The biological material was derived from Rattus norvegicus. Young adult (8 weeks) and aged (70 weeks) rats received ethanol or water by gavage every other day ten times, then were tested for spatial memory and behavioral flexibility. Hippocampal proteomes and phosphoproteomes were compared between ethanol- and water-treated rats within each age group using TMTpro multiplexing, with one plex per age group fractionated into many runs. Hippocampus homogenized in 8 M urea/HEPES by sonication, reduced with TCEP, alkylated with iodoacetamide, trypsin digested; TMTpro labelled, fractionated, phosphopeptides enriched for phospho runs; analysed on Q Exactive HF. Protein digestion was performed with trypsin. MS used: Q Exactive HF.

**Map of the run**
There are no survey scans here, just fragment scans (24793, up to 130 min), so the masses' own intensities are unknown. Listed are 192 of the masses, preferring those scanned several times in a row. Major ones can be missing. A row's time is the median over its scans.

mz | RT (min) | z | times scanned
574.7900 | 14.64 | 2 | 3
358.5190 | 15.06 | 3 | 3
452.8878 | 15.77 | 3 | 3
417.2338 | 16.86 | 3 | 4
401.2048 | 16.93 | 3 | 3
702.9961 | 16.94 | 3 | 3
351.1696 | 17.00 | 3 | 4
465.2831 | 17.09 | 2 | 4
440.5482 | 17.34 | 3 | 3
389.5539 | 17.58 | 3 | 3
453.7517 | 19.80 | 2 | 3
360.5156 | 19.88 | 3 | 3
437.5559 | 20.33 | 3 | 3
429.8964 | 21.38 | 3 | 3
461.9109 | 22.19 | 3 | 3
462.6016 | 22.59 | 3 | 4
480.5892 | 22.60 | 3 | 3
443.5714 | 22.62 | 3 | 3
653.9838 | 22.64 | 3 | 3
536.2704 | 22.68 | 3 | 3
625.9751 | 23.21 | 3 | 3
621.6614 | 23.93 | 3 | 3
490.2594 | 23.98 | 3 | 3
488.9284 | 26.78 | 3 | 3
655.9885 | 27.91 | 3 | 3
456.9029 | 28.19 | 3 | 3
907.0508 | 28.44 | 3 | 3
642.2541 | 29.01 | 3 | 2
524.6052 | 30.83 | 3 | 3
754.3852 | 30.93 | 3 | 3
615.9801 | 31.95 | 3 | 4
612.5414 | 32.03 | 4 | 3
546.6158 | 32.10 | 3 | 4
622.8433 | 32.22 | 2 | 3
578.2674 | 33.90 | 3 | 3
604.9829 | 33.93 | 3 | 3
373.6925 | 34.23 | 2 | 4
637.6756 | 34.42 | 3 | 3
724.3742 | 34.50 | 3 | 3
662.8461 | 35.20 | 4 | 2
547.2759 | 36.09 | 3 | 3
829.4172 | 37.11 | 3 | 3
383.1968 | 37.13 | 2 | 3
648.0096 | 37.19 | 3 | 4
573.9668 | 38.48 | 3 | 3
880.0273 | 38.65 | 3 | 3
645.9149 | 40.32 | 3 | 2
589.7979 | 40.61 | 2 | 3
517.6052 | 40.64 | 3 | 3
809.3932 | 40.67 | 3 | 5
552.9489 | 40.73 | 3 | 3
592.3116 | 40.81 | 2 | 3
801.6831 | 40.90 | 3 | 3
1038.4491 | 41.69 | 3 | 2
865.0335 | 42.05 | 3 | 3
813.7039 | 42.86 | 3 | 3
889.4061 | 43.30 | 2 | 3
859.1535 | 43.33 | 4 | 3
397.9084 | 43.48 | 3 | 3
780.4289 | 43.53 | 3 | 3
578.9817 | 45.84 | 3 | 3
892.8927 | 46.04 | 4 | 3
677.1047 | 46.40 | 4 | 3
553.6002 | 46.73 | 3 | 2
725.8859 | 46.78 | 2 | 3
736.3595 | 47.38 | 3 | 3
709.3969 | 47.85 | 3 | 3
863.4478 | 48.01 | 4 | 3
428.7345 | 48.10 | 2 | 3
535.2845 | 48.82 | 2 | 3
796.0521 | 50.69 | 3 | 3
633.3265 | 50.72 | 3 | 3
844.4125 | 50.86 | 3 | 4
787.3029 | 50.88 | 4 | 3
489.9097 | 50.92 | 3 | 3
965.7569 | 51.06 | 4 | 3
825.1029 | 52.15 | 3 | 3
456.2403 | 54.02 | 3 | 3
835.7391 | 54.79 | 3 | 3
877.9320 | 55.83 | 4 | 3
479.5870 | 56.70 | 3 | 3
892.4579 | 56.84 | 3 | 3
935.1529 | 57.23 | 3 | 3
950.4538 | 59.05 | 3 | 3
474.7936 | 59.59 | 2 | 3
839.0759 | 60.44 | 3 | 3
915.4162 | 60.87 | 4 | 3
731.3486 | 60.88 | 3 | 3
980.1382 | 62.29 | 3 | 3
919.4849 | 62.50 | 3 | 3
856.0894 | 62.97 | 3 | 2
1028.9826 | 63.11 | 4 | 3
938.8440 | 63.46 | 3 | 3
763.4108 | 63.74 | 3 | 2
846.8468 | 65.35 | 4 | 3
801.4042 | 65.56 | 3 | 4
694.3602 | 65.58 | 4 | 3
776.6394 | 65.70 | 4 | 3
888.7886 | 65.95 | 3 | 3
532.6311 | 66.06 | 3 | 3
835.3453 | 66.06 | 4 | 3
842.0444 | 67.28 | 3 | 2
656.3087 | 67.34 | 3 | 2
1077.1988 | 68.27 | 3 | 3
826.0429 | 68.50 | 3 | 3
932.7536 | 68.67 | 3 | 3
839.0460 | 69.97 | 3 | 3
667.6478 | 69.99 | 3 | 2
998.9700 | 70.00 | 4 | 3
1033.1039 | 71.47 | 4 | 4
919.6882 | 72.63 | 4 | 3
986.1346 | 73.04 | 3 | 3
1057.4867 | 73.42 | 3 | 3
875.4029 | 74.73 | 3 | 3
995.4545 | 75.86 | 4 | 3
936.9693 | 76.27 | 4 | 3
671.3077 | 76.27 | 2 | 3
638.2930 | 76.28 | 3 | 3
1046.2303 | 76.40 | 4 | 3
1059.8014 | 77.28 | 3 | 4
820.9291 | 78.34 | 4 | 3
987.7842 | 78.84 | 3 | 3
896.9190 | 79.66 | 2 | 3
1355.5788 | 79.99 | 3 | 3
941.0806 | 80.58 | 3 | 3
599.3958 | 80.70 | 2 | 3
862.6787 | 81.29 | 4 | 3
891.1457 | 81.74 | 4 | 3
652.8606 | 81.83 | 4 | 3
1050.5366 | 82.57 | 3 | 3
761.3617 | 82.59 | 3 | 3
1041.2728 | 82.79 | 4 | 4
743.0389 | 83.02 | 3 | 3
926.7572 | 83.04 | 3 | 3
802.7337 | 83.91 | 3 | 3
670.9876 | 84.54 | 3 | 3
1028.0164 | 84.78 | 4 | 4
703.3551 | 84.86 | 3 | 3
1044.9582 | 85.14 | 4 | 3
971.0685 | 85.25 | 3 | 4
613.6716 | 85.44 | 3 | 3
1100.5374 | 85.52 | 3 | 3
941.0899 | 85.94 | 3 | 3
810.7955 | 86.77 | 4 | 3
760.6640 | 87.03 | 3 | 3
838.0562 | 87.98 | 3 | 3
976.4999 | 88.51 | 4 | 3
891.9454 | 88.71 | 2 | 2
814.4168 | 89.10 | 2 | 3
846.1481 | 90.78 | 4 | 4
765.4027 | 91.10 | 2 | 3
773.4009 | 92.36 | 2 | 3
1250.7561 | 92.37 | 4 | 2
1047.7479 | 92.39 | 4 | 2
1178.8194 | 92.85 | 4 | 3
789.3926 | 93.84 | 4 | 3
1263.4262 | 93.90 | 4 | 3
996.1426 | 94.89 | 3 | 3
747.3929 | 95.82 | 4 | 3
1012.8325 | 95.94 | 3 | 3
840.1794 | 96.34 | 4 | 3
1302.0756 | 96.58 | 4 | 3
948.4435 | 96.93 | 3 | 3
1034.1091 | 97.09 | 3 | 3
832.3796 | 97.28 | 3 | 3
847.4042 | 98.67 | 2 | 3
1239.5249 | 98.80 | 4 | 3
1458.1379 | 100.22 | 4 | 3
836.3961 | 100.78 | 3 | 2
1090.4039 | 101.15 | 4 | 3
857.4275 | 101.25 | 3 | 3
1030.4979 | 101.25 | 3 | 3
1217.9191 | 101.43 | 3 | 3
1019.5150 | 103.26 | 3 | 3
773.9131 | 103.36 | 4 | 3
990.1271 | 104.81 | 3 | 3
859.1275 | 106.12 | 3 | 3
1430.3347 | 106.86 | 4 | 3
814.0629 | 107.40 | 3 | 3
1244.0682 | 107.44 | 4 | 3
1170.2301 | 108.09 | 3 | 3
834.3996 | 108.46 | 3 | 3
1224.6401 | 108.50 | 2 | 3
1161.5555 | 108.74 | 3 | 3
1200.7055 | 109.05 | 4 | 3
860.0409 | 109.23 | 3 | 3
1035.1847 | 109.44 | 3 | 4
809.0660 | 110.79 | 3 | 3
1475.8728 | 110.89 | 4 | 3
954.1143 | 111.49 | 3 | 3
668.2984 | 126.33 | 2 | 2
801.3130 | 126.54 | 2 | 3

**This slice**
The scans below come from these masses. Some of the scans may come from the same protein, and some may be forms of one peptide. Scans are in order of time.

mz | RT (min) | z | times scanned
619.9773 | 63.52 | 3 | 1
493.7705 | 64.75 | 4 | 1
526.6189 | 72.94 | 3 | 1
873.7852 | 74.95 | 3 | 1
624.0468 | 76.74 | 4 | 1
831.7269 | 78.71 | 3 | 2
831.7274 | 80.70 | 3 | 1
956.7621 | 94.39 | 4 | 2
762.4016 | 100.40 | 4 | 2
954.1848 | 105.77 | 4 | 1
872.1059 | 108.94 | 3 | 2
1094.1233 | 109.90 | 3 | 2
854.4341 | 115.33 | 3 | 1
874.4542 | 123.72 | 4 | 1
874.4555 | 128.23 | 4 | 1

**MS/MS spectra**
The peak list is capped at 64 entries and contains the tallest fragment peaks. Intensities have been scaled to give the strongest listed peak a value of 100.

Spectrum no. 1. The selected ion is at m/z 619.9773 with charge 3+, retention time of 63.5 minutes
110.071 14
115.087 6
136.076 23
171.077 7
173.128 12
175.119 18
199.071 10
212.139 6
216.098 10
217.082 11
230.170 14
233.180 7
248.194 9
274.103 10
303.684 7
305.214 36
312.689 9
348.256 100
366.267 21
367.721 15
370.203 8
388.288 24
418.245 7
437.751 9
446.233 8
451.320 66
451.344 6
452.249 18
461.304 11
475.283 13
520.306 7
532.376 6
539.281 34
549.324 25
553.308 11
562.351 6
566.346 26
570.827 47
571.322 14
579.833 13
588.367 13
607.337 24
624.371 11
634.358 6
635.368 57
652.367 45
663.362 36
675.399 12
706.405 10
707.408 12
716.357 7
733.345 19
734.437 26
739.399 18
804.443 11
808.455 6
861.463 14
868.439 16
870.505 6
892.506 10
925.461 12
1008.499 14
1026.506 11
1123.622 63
Plausible peptides:
1) [TMTpro]-M[Oxidation]SISEGTVS[Phospho]DK[TMTpro] - 0.99
Fragment matches: 451.320 is y1, 635.368 is y3-H3PO4, 652.367 is b3, 305.214 is whole tag, 539.281 is b2, 566.346 is y2, 734.437 is y4-H3PO4, 549.324 is y2-NH3, 733.345 is y3, 739.399 is b4, 452.249 is b1, 868.439 is b5, 367.721 is y4-H3PO4^2, 1008.499 is b7-H2O, 861.463 is b6-CH4SO, 588.367 is b3-CH4SO, 475.283 is b2-CH4SO, 925.461 is b6, 675.399 is b4-CH4SO, 624.371 is a3, 804.443 is b5-CH4SO, 1026.506 is b7, 274.103 is int(SEG), 892.506 is y6-H3PO4, 418.245 is y5-H3PO4^2, 634.358 is b3-H2O

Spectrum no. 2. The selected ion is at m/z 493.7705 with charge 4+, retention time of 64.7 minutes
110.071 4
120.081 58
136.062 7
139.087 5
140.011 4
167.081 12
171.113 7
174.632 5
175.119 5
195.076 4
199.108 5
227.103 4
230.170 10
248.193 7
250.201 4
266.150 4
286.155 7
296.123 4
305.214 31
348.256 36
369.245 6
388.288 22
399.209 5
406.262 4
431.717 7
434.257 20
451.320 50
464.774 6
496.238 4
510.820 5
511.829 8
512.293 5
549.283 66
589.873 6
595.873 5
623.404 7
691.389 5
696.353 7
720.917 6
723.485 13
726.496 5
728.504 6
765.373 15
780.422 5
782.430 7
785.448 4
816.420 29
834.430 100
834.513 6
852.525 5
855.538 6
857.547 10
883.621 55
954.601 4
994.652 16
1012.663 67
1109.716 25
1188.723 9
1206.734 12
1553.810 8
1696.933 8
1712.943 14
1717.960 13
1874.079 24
Plausible peptides:
1) [TMTpro]-EDFS[Phospho]PEK[TMTpro]K[TMTpro] - 0.99
Fragment matches: 1012.663 is y3, 549.283 is b2, 120.081 is immonium F, 883.621 is y2, 451.320 is y1, 305.214 is whole tag, 1109.716 is y4, 434.257 is b1, 994.652 is y3-H2O, 765.373 is b4-H3PO4, 696.353 is b3, 589.873 is y5-H3PO4^2, 720.917 is y7-H3PO4^2, 199.108 is int(PE-CO), 406.262 is a1, 227.103 is int(PE)

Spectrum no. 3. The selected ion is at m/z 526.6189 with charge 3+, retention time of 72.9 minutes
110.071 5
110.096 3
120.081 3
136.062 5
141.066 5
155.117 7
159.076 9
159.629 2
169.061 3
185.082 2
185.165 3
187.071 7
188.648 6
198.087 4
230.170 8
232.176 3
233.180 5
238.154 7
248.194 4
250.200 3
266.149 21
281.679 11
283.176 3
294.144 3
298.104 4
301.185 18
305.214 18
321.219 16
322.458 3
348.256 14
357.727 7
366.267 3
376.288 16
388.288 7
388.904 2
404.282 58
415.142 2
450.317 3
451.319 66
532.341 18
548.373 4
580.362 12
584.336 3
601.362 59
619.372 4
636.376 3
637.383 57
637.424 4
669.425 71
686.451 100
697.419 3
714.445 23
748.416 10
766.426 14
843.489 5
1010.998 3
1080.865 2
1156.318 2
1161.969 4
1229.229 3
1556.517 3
Plausible peptides:
1) [TMTpro]-VQS[Phospho]LEGEK[TMTpro] - 0.99
Fragment matches: 451.319 is y1, 601.362 is b3-H3PO4, 404.282 is b1, 637.383 is y3, 714.445 is b4-H3PO4, 305.214 is whole tag, 532.341 is b2, 376.288 is a1, 766.426 is y4, 580.362 is y2, 281.679 is y2-H2O^2, 748.416 is y4-H2O, 159.076 is int(EG-CO), 187.071 is int(EG), 843.489 is b5-H3PO4, 619.372 is y3-H2O, 169.061 is int(EG-H2O)

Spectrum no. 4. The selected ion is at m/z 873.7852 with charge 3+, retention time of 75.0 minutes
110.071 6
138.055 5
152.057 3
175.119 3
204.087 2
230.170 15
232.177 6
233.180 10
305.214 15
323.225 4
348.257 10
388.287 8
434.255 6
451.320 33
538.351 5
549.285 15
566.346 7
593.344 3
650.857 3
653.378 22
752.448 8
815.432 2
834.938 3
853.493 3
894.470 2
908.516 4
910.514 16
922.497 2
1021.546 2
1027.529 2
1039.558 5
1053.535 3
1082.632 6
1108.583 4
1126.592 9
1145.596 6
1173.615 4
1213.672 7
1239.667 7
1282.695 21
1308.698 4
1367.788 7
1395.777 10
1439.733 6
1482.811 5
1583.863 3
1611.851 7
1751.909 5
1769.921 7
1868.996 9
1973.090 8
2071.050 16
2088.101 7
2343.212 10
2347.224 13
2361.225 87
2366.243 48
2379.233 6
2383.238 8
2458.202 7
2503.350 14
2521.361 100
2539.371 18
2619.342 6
Relative to scan 1, the neutral mass is about 761.42 Da heavier. Recurring here: scan 1's y1 and y2. Shifted by that mass: scan 1's b1 to 1213.672 (b5 here).
Plausible peptides:
1) [TMTpro]-EDTK[TMTpro]MS[Phospho]ISEGTVSDK[TMTpro] - 0.80
2) [TMTpro]-EDTK[TMTpro]MSIS[Phospho]EGTVSDK[TMTpro] - 0.20
Localization is not certain.
Fragment matches for the leading candidate: 451.320 is y1, 653.378 is y3, 1282.695 is b6-H3PO4, 910.514 is y6, 2071.050 is y13, 305.214 is whole tag, 549.285 is b2, 1395.777 is b7-H3PO4, 1126.592 is y8, 1868.996 is b12-H3PO4, 752.448 is y4, 1973.090 is y13-H3PO4, 1213.672 is b5, 1239.667 is y9, 1611.851 is b9-H3PO4, 1769.921 is b11-H3PO4, 2088.101 is y14-H3PO4, 566.346 is y2, 434.255 is b1, 2619.342 is p, 1439.733 is y11-H3PO4, 1082.632 is b4, 1039.558 is y7, 1482.811 is b8-H3PO4, 1308.698 is y10-H3PO4, 1108.583 is y8-H2O, 834.938 is b10-H3PO4^2, 853.493 is y5, 1027.529 is y13-NH3^2, 1021.546 is y7-H2O

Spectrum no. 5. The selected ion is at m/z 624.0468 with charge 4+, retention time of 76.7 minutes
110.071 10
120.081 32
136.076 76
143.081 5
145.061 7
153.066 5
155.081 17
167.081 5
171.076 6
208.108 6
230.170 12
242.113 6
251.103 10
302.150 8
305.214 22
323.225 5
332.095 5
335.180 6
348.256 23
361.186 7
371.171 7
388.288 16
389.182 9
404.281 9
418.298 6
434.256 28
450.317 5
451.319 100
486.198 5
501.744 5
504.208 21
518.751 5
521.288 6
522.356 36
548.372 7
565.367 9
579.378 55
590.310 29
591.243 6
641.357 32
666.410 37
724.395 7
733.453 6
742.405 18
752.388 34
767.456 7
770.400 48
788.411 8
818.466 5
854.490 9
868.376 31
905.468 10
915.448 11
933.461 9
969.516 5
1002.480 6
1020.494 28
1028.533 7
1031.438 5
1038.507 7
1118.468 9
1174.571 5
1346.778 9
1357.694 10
Plausible peptides:
1) [TMTpro]-ESS[Phospho]PTYSPGFSDSTSGAK[TMTpro] - 0.98
Fragment matches: 451.319 is y1, 136.076 is immonium Y, 579.378 is y3, 666.410 is y4, 522.356 is y2, 120.081 is immonium F, 868.376 is b5-H2O, 590.310 is b3-H3PO4, 434.256 is b1, 305.214 is whole tag, 504.208 is int(PGFSD), 155.081 is int(PG), 1357.694 is y11, 251.103 is int(YS), 1118.468 is b7-H2O, 389.182 is int(SPGF), 854.490 is y6, 302.150 is int(PGF), 788.411 is b5-H3PO4, 1038.507 is b7-H3PO4, 145.061 is int(SG), 767.456 is y5, 521.288 is b2, 242.113 is int(SPG), 591.243 is int(PGFSDS), 969.516 is y7, 1031.438 is b6-H2O

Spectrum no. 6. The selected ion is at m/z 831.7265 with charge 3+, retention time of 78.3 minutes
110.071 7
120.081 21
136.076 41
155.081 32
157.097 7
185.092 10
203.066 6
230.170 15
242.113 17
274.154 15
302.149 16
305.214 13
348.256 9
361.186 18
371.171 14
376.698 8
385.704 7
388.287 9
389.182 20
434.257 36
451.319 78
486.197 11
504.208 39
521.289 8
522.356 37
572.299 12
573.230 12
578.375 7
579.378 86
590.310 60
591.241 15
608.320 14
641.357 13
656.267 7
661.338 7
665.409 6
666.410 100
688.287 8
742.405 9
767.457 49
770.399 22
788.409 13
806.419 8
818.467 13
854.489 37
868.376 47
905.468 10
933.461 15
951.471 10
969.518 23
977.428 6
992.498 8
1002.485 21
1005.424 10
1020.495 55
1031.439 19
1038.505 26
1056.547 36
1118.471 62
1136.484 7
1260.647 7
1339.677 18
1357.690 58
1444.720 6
The same neutral mass as scan 5, at another charge, but 2 min later. The peaks in common include that scan's y1, y2, y3, y4, y5, y6, y7 and y11.
Plausible peptides:
1) [TMTpro]-ESS[Phospho]PTYSPGFSDSTSGAK[TMTpro] - 0.95
Fragment matches: 666.410 is y4, 579.378 is y3, 451.319 is y1, 1118.471 is b7-H2O, 590.310 is b3-H3PO4, 1357.690 is y11, 767.457 is y5, 868.376 is b5-H2O, 136.076 is immonium Y, 504.208 is int(PGFSD), 854.489 is y6, 522.356 is y2, 1056.547 is y8, 434.257 is b1, 155.081 is int(PG), 1038.505 is b7-H3PO4, 969.518 is y7, 120.081 is immonium F, 389.182 is int(SPGF), 1031.439 is b6-H2O, 1339.677 is y11-H2O, 242.113 is int(SPG), 302.149 is int(PGF), 591.241 is int(PGFSDS), 305.214 is whole tag, 788.409 is b5-H3PO4, 951.471 is b6-H3PO4, 185.092 is int(SP), 688.287 is b3, 521.289 is b2, 1136.484 is b7, 1260.647 is y10, 157.097 is int(SP-CO), 1444.720 is y12, 203.066 is int(SD)

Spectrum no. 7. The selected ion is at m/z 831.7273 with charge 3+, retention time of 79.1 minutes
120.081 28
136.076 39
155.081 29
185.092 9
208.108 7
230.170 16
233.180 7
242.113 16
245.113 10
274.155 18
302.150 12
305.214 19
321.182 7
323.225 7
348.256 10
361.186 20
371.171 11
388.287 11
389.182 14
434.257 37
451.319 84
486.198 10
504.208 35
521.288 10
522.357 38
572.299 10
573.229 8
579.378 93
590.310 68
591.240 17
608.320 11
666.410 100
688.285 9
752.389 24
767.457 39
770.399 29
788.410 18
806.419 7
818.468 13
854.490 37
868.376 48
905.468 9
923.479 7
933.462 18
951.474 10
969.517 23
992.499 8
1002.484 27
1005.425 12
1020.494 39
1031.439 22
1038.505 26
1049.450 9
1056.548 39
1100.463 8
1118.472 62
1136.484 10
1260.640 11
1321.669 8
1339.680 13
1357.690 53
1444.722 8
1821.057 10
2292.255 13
The same neutral mass as scan 5, at another charge, but 2 min later. Recurring here: that scan's y1, y2, y3, y4, y5, y6, y7 and y11.
Plausible peptides:
1) [TMTpro]-ESS[Phospho]PTYSPGFSDSTSGAK[TMTpro] - 0.98
Fragment matches: 666.410 is y4, 579.378 is y3, 451.319 is y1, 590.310 is b3-H3PO4, 1118.472 is b7-H2O, 1357.690 is y11, 868.376 is b5-H2O, 1056.548 is y8, 767.457 is y5, 136.076 is immonium Y, 522.357 is y2, 434.257 is b1, 854.490 is y6, 504.208 is int(PGFSD), 155.081 is int(PG), 120.081 is immonium F, 1038.505 is b7-H3PO4, 969.517 is y7, 1031.439 is b6-H2O, 305.214 is whole tag, 788.410 is b5-H3PO4, 591.240 is int(PGFSDS), 242.113 is int(SPG), 389.182 is int(SPGF), 1339.680 is y11-H2O, 302.150 is int(PGF), 1260.640 is y10, 1136.484 is b7, 521.288 is b2, 951.474 is b6-H3PO4, 1049.450 is b6, 688.285 is b3, 185.092 is int(SP), 1444.722 is y12

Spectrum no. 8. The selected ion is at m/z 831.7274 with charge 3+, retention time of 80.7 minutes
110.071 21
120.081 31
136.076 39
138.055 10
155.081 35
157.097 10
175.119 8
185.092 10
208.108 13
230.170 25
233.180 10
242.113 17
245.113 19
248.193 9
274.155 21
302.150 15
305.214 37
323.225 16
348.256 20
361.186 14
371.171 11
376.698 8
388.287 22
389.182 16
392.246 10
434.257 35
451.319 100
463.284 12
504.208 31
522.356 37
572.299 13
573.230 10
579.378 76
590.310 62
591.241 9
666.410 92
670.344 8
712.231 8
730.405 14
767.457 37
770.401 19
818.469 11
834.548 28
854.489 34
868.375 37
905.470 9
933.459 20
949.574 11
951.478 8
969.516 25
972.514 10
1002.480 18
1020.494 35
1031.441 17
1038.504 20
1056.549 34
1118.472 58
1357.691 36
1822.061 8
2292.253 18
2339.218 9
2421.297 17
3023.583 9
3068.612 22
The same precursor as scan 7, but 2 min later. Recurring here: that scan's y2, y3, y4, y5, y6, y7, y8 and y11.
Plausible peptides:
1) [TMTpro]-ESS[Phospho]PTYSPGFSDSTSGAK[TMTpro] - 0.85
2) [TMTpro]-ES[Phospho]SPTYSPGFSDSTSGAK[TMTpro] - 0.15
Localization is not certain.
Fragment matches for the leading candidate: 451.319 is y1, 666.410 is y4, 579.378 is y3, 590.310 is b3-H3PO4, 1118.472 is b7-H2O, 136.076 is immonium Y, 868.375 is b5-H2O, 522.356 is y2, 767.457 is y5, 305.214 is whole tag, 1357.691 is y11, 434.257 is b1, 155.081 is int(PG), 854.489 is y6, 1056.549 is y8, 120.081 is immonium F, 504.208 is int(PGFSD), 969.516 is y7, 1038.504 is b7-H3PO4, 1031.441 is b6-H2O, 242.113 is int(SPG), 389.182 is int(SPGF), 302.150 is int(PGF), 157.097 is int(SP-CO), 185.092 is int(SP), 591.241 is int(PGFSDS), 670.344 is y11-H2O^2, 951.478 is b6-H3PO4

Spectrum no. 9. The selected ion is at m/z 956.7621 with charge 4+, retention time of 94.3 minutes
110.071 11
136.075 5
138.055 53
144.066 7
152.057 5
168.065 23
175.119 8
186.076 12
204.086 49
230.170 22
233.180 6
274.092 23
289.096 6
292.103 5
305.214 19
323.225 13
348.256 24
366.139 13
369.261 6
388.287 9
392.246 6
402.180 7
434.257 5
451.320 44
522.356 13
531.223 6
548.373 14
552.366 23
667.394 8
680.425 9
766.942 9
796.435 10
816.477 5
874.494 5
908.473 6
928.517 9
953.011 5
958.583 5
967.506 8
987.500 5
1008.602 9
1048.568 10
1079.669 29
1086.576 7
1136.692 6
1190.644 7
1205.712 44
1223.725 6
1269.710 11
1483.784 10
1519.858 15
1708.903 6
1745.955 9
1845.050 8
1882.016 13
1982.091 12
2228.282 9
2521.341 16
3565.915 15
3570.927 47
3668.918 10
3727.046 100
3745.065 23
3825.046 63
Plausible peptides:
1) [TMTpro]-K[TMTpro]LGGDGS[Phospho]PTQVDVSQFGSFK[TMTpro]EDTK[TMTpro] - 0.85
2) [TMTpro]-K[TMTpro]LGGDGSPT[Phospho]QVDVSQFGSFK[TMTpro]EDTK[TMTpro] - 0.15
Localization is not certain.
Fragment matches for the leading candidate: 1205.712 is b7-H3PO4, 451.320 is y1, 1079.669 is b5, 552.366 is y2, 305.214 is whole tag, 2521.341 is y17, 1519.858 is y8, 1882.016 is y11, 1483.784 is b9-H2O, 796.435 is y4, 1048.568 is y13^2, 1745.955 is b12-H3PO4, 667.394 is y3, 1136.692 is b6, 369.261 is b1^2

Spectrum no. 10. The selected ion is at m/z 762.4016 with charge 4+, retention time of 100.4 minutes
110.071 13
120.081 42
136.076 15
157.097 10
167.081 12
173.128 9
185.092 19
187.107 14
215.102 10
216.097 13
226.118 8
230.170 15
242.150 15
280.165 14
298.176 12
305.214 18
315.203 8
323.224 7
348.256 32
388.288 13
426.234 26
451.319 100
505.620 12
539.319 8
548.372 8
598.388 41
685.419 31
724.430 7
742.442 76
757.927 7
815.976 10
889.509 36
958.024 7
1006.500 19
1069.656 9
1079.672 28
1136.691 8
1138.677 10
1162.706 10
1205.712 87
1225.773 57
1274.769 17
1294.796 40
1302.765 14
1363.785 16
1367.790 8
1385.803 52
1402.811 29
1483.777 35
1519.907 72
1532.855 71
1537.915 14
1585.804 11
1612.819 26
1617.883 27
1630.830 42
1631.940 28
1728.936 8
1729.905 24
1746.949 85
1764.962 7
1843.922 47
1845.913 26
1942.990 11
Against scan 9, this peptide measures about 777.44 Da lighter. Shared peaks include scan 9's b5, b6 and y1.
Plausible peptides:
1) [TMTpro]-K[TMTpro]LGGDGS[Phospho]PTQVDVSQFGSFK[TMTpro] - 0.85
Fragment matches: 451.319 is y1, 1205.712 is b7-H3PO4, 742.442 is y4, 120.081 is immonium F, 598.388 is y2, 889.509 is y5, 1483.777 is b9-H2O, 685.419 is y3, 1079.672 is b5, 426.234 is int(PTQV), 1612.819 is b10-NH3, 305.214 is whole tag, 1302.765 is b8-H3PO4, 815.976 is b11-H3PO4^2, 1136.691 is b6, 724.430 is y4-H2O

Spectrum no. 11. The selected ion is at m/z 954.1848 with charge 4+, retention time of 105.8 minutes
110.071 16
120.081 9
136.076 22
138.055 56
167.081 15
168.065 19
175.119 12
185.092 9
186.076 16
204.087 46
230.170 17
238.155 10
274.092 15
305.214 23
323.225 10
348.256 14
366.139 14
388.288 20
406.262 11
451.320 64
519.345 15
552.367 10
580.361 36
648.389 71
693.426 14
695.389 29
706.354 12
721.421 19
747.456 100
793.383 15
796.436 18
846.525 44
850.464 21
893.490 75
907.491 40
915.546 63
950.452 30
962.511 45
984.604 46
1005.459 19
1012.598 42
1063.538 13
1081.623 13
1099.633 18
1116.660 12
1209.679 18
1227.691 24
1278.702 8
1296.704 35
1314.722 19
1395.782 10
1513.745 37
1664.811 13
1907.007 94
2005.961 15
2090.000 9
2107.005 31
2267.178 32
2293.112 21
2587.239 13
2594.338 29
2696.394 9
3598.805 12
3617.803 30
Plausible peptides:
1) [TMTpro]-TLEVVS[Phospho]PSQSVTGSAGHT[Phospho]PYYQS[Phospho]PTDEK[TMTpro] - 0.50
2) [TMTpro]-TLEVVS[Phospho]PSQSVTGS[Phospho]AGHTPYYQS[Phospho]PTDEK[TMTpro] - 0.25
3) [TMTpro]-TLEVVS[Phospho]PSQSVT[Phospho]GSAGHTPYYQS[Phospho]PTDEK[TMTpro] - 0.15
Localization is not certain.
Fragment matches for the leading candidate: 747.456 is b4, 893.490 is y5, 648.389 is b3, 451.320 is y1, 915.546 is b6-H3PO4, 962.511 is y6-H3PO4, 846.525 is b5, 1012.598 is b7-H3PO4, 1513.745 is y10-H3PO4, 580.361 is y2, 695.389 is y3, 1227.691 is b9-H3PO4, 305.214 is whole tag, 136.076 is immonium Y, 1314.722 is b10-H3PO4, 796.436 is y4, 1099.633 is b8-H3PO4, 110.071 is immonium H, 167.081 is int(PS-H2O), 519.345 is b2, 366.139 is int(VVS[Phospho]), 406.262 is b1, 185.092 is int(PS)

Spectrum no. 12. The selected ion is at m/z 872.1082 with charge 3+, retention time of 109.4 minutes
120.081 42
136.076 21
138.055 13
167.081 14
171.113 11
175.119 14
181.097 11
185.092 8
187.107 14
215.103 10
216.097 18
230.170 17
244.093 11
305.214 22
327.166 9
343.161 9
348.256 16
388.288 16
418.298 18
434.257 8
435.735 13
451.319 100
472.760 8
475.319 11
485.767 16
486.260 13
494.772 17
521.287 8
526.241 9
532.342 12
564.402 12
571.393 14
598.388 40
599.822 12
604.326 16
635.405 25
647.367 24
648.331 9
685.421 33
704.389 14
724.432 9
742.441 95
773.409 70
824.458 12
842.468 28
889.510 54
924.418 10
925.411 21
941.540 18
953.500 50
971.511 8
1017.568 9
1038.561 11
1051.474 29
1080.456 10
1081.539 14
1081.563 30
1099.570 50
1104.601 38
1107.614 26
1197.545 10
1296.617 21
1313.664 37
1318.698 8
Relative to scan 10, this peptide measures about 432.27 Da lighter. Recurring here: scan 10's y1, y2, y3, y4 and y5.
Plausible peptides:
1) [TMTpro]-LGGDGS[Phospho]PTQVDVSQFGSFK[TMTpro] - 0.99
Fragment matches: 451.319 is y1, 742.441 is y4, 773.409 is y11^2, 889.510 is y5, 1099.570 is b9-H3PO4, 120.081 is immonium F, 598.388 is y2, 1104.601 is y7, 1313.664 is b11-H3PO4, 685.421 is y3, 1051.474 is b8-H2O, 647.367 is b4, 305.214 is whole tag, 1296.617 is b10, 418.298 is b1, 216.097 is int(SQ), 704.389 is b5, 187.107 is int(VS), 532.342 is b3, 475.319 is b2, 215.103 is int(VD), 1197.545 is b9, 1017.568 is y6, 343.161 is int(QVD), 327.166 is int(PTQ), 724.432 is y4-H2O, 971.511 is b8-H3PO4, 1318.698 is y9

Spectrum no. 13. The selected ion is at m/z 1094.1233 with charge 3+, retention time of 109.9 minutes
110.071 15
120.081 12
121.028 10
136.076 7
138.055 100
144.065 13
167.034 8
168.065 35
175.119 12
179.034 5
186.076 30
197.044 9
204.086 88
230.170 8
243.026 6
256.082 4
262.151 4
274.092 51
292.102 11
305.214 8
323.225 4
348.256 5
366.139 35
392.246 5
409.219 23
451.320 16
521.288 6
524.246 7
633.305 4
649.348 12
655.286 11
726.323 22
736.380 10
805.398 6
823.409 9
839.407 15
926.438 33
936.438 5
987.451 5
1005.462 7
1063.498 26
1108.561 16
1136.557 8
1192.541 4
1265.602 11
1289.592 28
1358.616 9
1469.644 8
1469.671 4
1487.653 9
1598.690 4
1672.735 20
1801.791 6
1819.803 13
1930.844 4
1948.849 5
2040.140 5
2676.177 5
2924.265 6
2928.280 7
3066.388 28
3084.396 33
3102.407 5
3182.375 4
Plausible peptides:
1) [TMTpro]-SEQSSMS[Phospho]IEFGQES[Phospho]PEHSLAMDFSR - 0.90
2) [TMTpro]-SEQSS[Phospho]MSIEFGQES[Phospho]PEHSLAMDFSR - 0.10
Localization is not certain.
Fragment matches for the leading candidate: 926.438 is y8, 1289.592 is y11, 1063.498 is y9, 409.219 is y3, 726.323 is y6, 1672.735 is y15-H3PO4, 839.407 is y7, 110.071 is immonium H, 1819.803 is y16-H3PO4, 175.119 is y1, 120.081 is immonium F, 649.348 is b3, 1265.602 is b9-H3PO4, 655.286 is y5, 736.380 is b4, 1358.616 is y12-H3PO4, 1487.653 is y13-H3PO4, 823.409 is b5, 305.214 is whole tag, 1136.557 is b8-H3PO4, 524.246 is y4, 521.288 is b2, 805.398 is b5-H2O, 1948.849 is y17-H3PO4, 936.438 is b6-H2O, 392.246 is b1, 262.151 is y2, 1192.541 is y10

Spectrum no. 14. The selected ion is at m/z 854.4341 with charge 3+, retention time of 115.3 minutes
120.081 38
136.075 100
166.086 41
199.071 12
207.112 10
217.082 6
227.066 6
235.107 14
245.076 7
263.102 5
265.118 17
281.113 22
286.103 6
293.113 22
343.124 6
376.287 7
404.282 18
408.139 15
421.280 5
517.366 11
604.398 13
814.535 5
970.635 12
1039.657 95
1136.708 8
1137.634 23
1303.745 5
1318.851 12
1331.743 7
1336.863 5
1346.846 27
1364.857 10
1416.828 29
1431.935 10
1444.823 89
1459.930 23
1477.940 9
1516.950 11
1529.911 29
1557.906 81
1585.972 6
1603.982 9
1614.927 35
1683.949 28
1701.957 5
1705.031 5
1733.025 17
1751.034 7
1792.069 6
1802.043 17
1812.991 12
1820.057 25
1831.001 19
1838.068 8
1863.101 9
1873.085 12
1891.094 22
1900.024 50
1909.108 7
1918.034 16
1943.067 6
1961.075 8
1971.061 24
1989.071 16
Plausible peptides:
1) [TMTpro]-VLSPLRS[Phospho]PPLIGSESAYEDF - 0.99
Fragment matches: 136.075 is immonium Y, 1039.657 is b7-H3PO4, 1444.823 is b10, 1557.906 is b11, 1900.024 is b15-H2O, 166.086 is y1, 120.081 is immonium F, 1614.927 is b12, 1416.828 is a10, 1529.911 is a11, 1683.949 is b13-H2O, 1346.846 is b10-H3PO4, 1820.057 is b15-H3PO4, 1971.061 is b16-H2O, 1459.930 is b11-H3PO4, 1137.634 is b7, 281.113 is y2, 1891.094 is b16-H3PO4, 293.113 is int(YE), 1831.001 is b14, 404.282 is b1, 1733.025 is b14-H3PO4, 265.118 is int(YE-CO), 1918.034 is b15, 1989.071 is b16, 408.139 is int(YED), 235.107 is int(AY), 604.398 is b3, 199.071 is int(SE-H2O), 1812.991 is b14-H2O, 970.635 is b6, 1516.950 is b12-H3PO4, 517.366 is b2, 207.112 is int(AY-CO), 1603.982 is b13-H3PO4, 1136.708 is b8-H3PO4, 1961.075 is a16, 245.076 is int(ED), 1331.743 is b9, 376.287 is a1, 227.066 is int(ED-H2O), 217.082 is int(SE), 263.102 is y2-H2O, 1701.957 is b13, 1303.745 is a9, 814.535 is b5, 421.280 is int(PPLI)

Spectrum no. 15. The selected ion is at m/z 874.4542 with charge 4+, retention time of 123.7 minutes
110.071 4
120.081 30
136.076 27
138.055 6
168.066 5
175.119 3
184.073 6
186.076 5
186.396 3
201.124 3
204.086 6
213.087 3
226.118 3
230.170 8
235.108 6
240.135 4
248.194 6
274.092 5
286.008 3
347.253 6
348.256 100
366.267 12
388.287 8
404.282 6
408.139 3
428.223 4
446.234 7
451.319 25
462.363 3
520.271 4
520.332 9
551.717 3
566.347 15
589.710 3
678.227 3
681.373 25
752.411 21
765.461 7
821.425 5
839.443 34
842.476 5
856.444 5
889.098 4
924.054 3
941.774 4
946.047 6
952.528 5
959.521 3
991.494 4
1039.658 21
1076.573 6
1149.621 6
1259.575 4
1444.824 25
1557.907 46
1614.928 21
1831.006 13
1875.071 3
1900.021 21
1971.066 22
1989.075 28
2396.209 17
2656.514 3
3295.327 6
Relative to scan 14, this peptide measures about 933.51 Da heavier. Recurring here: scan 14's b1, b10, b11, b12, b14 and b16.
Plausible peptides:
1) [TMTpro]-VLS[Phospho]PLRSPPLIGSESAYEDFLSADDK[TMTpro] - 0.55
2) [TMTpro]-VLSPLRS[Phospho]PPLIGSESAYEDFLSADDK[TMTpro] - 0.40
Localization is not certain.
Fragment matches for the leading candidate: 1557.907 is b11, 839.443 is y5, 120.081 is immonium F, 1989.075 is b16, 136.076 is immonium Y, 451.319 is y1, 1444.824 is b10, 681.373 is y3, 1971.066 is b16-H2O, 1614.928 is b12, 752.411 is y4, 1900.021 is b15-H2O, 1039.658 is b7-H3PO4, 2396.209 is b19, 566.347 is y2, 1831.006 is b14, 520.332 is b7-H3PO4^2, 1149.621 is b19-H3PO4^2, 404.282 is b1, 946.047 is b16-H3PO4^2, 235.108 is int(AY), 1076.573 is b17^2, 952.528 is y6, 821.425 is y5-H2O, 842.476 is b13-H2O^2, 959.521 is b15^2, 408.139 is int(YED), 201.124 is int(LS)

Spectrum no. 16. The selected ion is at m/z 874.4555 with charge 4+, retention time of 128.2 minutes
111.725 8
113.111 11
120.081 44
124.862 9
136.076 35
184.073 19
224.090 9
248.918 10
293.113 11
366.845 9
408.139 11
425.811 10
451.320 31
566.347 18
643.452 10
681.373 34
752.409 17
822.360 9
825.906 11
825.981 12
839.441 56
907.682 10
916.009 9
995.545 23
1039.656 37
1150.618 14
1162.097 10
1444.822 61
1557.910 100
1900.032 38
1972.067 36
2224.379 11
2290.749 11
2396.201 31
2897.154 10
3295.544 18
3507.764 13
Plausible peptides:
1) [TMTpro]-VLS[Phospho]PLRSPPLIGSESAYEDFLSADDK[TMTpro] - 0.65
2) [TMTpro]-VLSPLRS[Phospho]PPLIGSESAYEDFLSADDK[TMTpro] - 0.20
Localization is not certain.
Fragment matches for the leading candidate: 1557.910 is b11, 1444.822 is b10, 839.441 is y5, 120.081 is immonium F, 1900.032 is b15-H2O, 1039.656 is b7-H3PO4, 136.076 is immonium Y, 681.373 is y3, 2396.201 is b19, 451.320 is y1, 566.347 is y2, 752.409 is y4, 293.113 is int(YE), 408.139 is int(YED), 916.009 is b14^2

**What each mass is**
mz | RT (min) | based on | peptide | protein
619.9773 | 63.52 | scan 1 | [TMTpro]-M[Oxidation]SISEGTVS[Phospho]DK[TMTpro] | Map1b
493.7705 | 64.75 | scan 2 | [TMTpro]-EDFS[Phospho]PEK[TMTpro]K[TMTpro] | Map1b
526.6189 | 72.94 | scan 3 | [TMTpro]-VQS[Phospho]LEGEK[TMTpro] | Map1b
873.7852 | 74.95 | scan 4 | [TMTpro]-EDTK[TMTpro]MS[Phospho]ISEGTVSDK[TMTpro] (site uncertain) | Map1b
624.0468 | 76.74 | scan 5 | [TMTpro]-ESS[Phospho]PTYSPGFSDSTSGAK[TMTpro] | Map1b
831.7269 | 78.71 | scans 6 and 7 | [TMTpro]-ESS[Phospho]PTYSPGFSDSTSGAK[TMTpro] | Map1b
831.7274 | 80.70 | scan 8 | [TMTpro]-ESS[Phospho]PTYSPGFSDSTSGAK[TMTpro] (site uncertain) | Map1b
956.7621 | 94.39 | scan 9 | [TMTpro]-K[TMTpro]LGGDGS[Phospho]PTQVDVSQFGSFK[TMTpro]EDTK[TMTpro] (site uncertain) | Map1b
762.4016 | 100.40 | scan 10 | [TMTpro]-K[TMTpro]LGGDGS[Phospho]PTQVDVSQFGSFK[TMTpro] | Map1b
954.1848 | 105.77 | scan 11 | [TMTpro]-TLEVVS[Phospho]PSQSVTGSAGHT[Phospho]PYYQS[Phospho]PTDEK[TMTpro] (site uncertain) | Map1b
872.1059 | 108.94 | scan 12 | [TMTpro]-LGGDGS[Phospho]PTQVDVSQFGSFK[TMTpro] | Map1b
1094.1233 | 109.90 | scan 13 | [TMTpro]-SEQSSMS[Phospho]IEFGQES[Phospho]PEHSLAMDFSR (site uncertain) | Map1b
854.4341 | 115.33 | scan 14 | [TMTpro]-VLSPLRS[Phospho]PPLIGSESAYEDF | Map1b
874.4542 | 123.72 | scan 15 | [TMTpro]-VLS[Phospho]PLRSPPLIGSESAYEDFLSADDK[TMTpro] (site uncertain) | Map1b
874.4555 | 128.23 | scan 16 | [TMTpro]-VLS[Phospho]PLRSPPLIGSESAYEDFLSADDK[TMTpro] (site uncertain) | Map1b

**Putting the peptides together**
- Scans 1, 2, 3, 4, 5, 6, 7, 8, 9, 10, 11, 12, 13, 14, 15 and 16: 12 peptides of Microtubule-associated protein 1B (Map1b, P15205). These scans cover residues 1310-1337, 1387-1412, 1462-1469, 1488-1522, 1633-1657, 1763-1770 and 1784-1801 of its 2461 residues.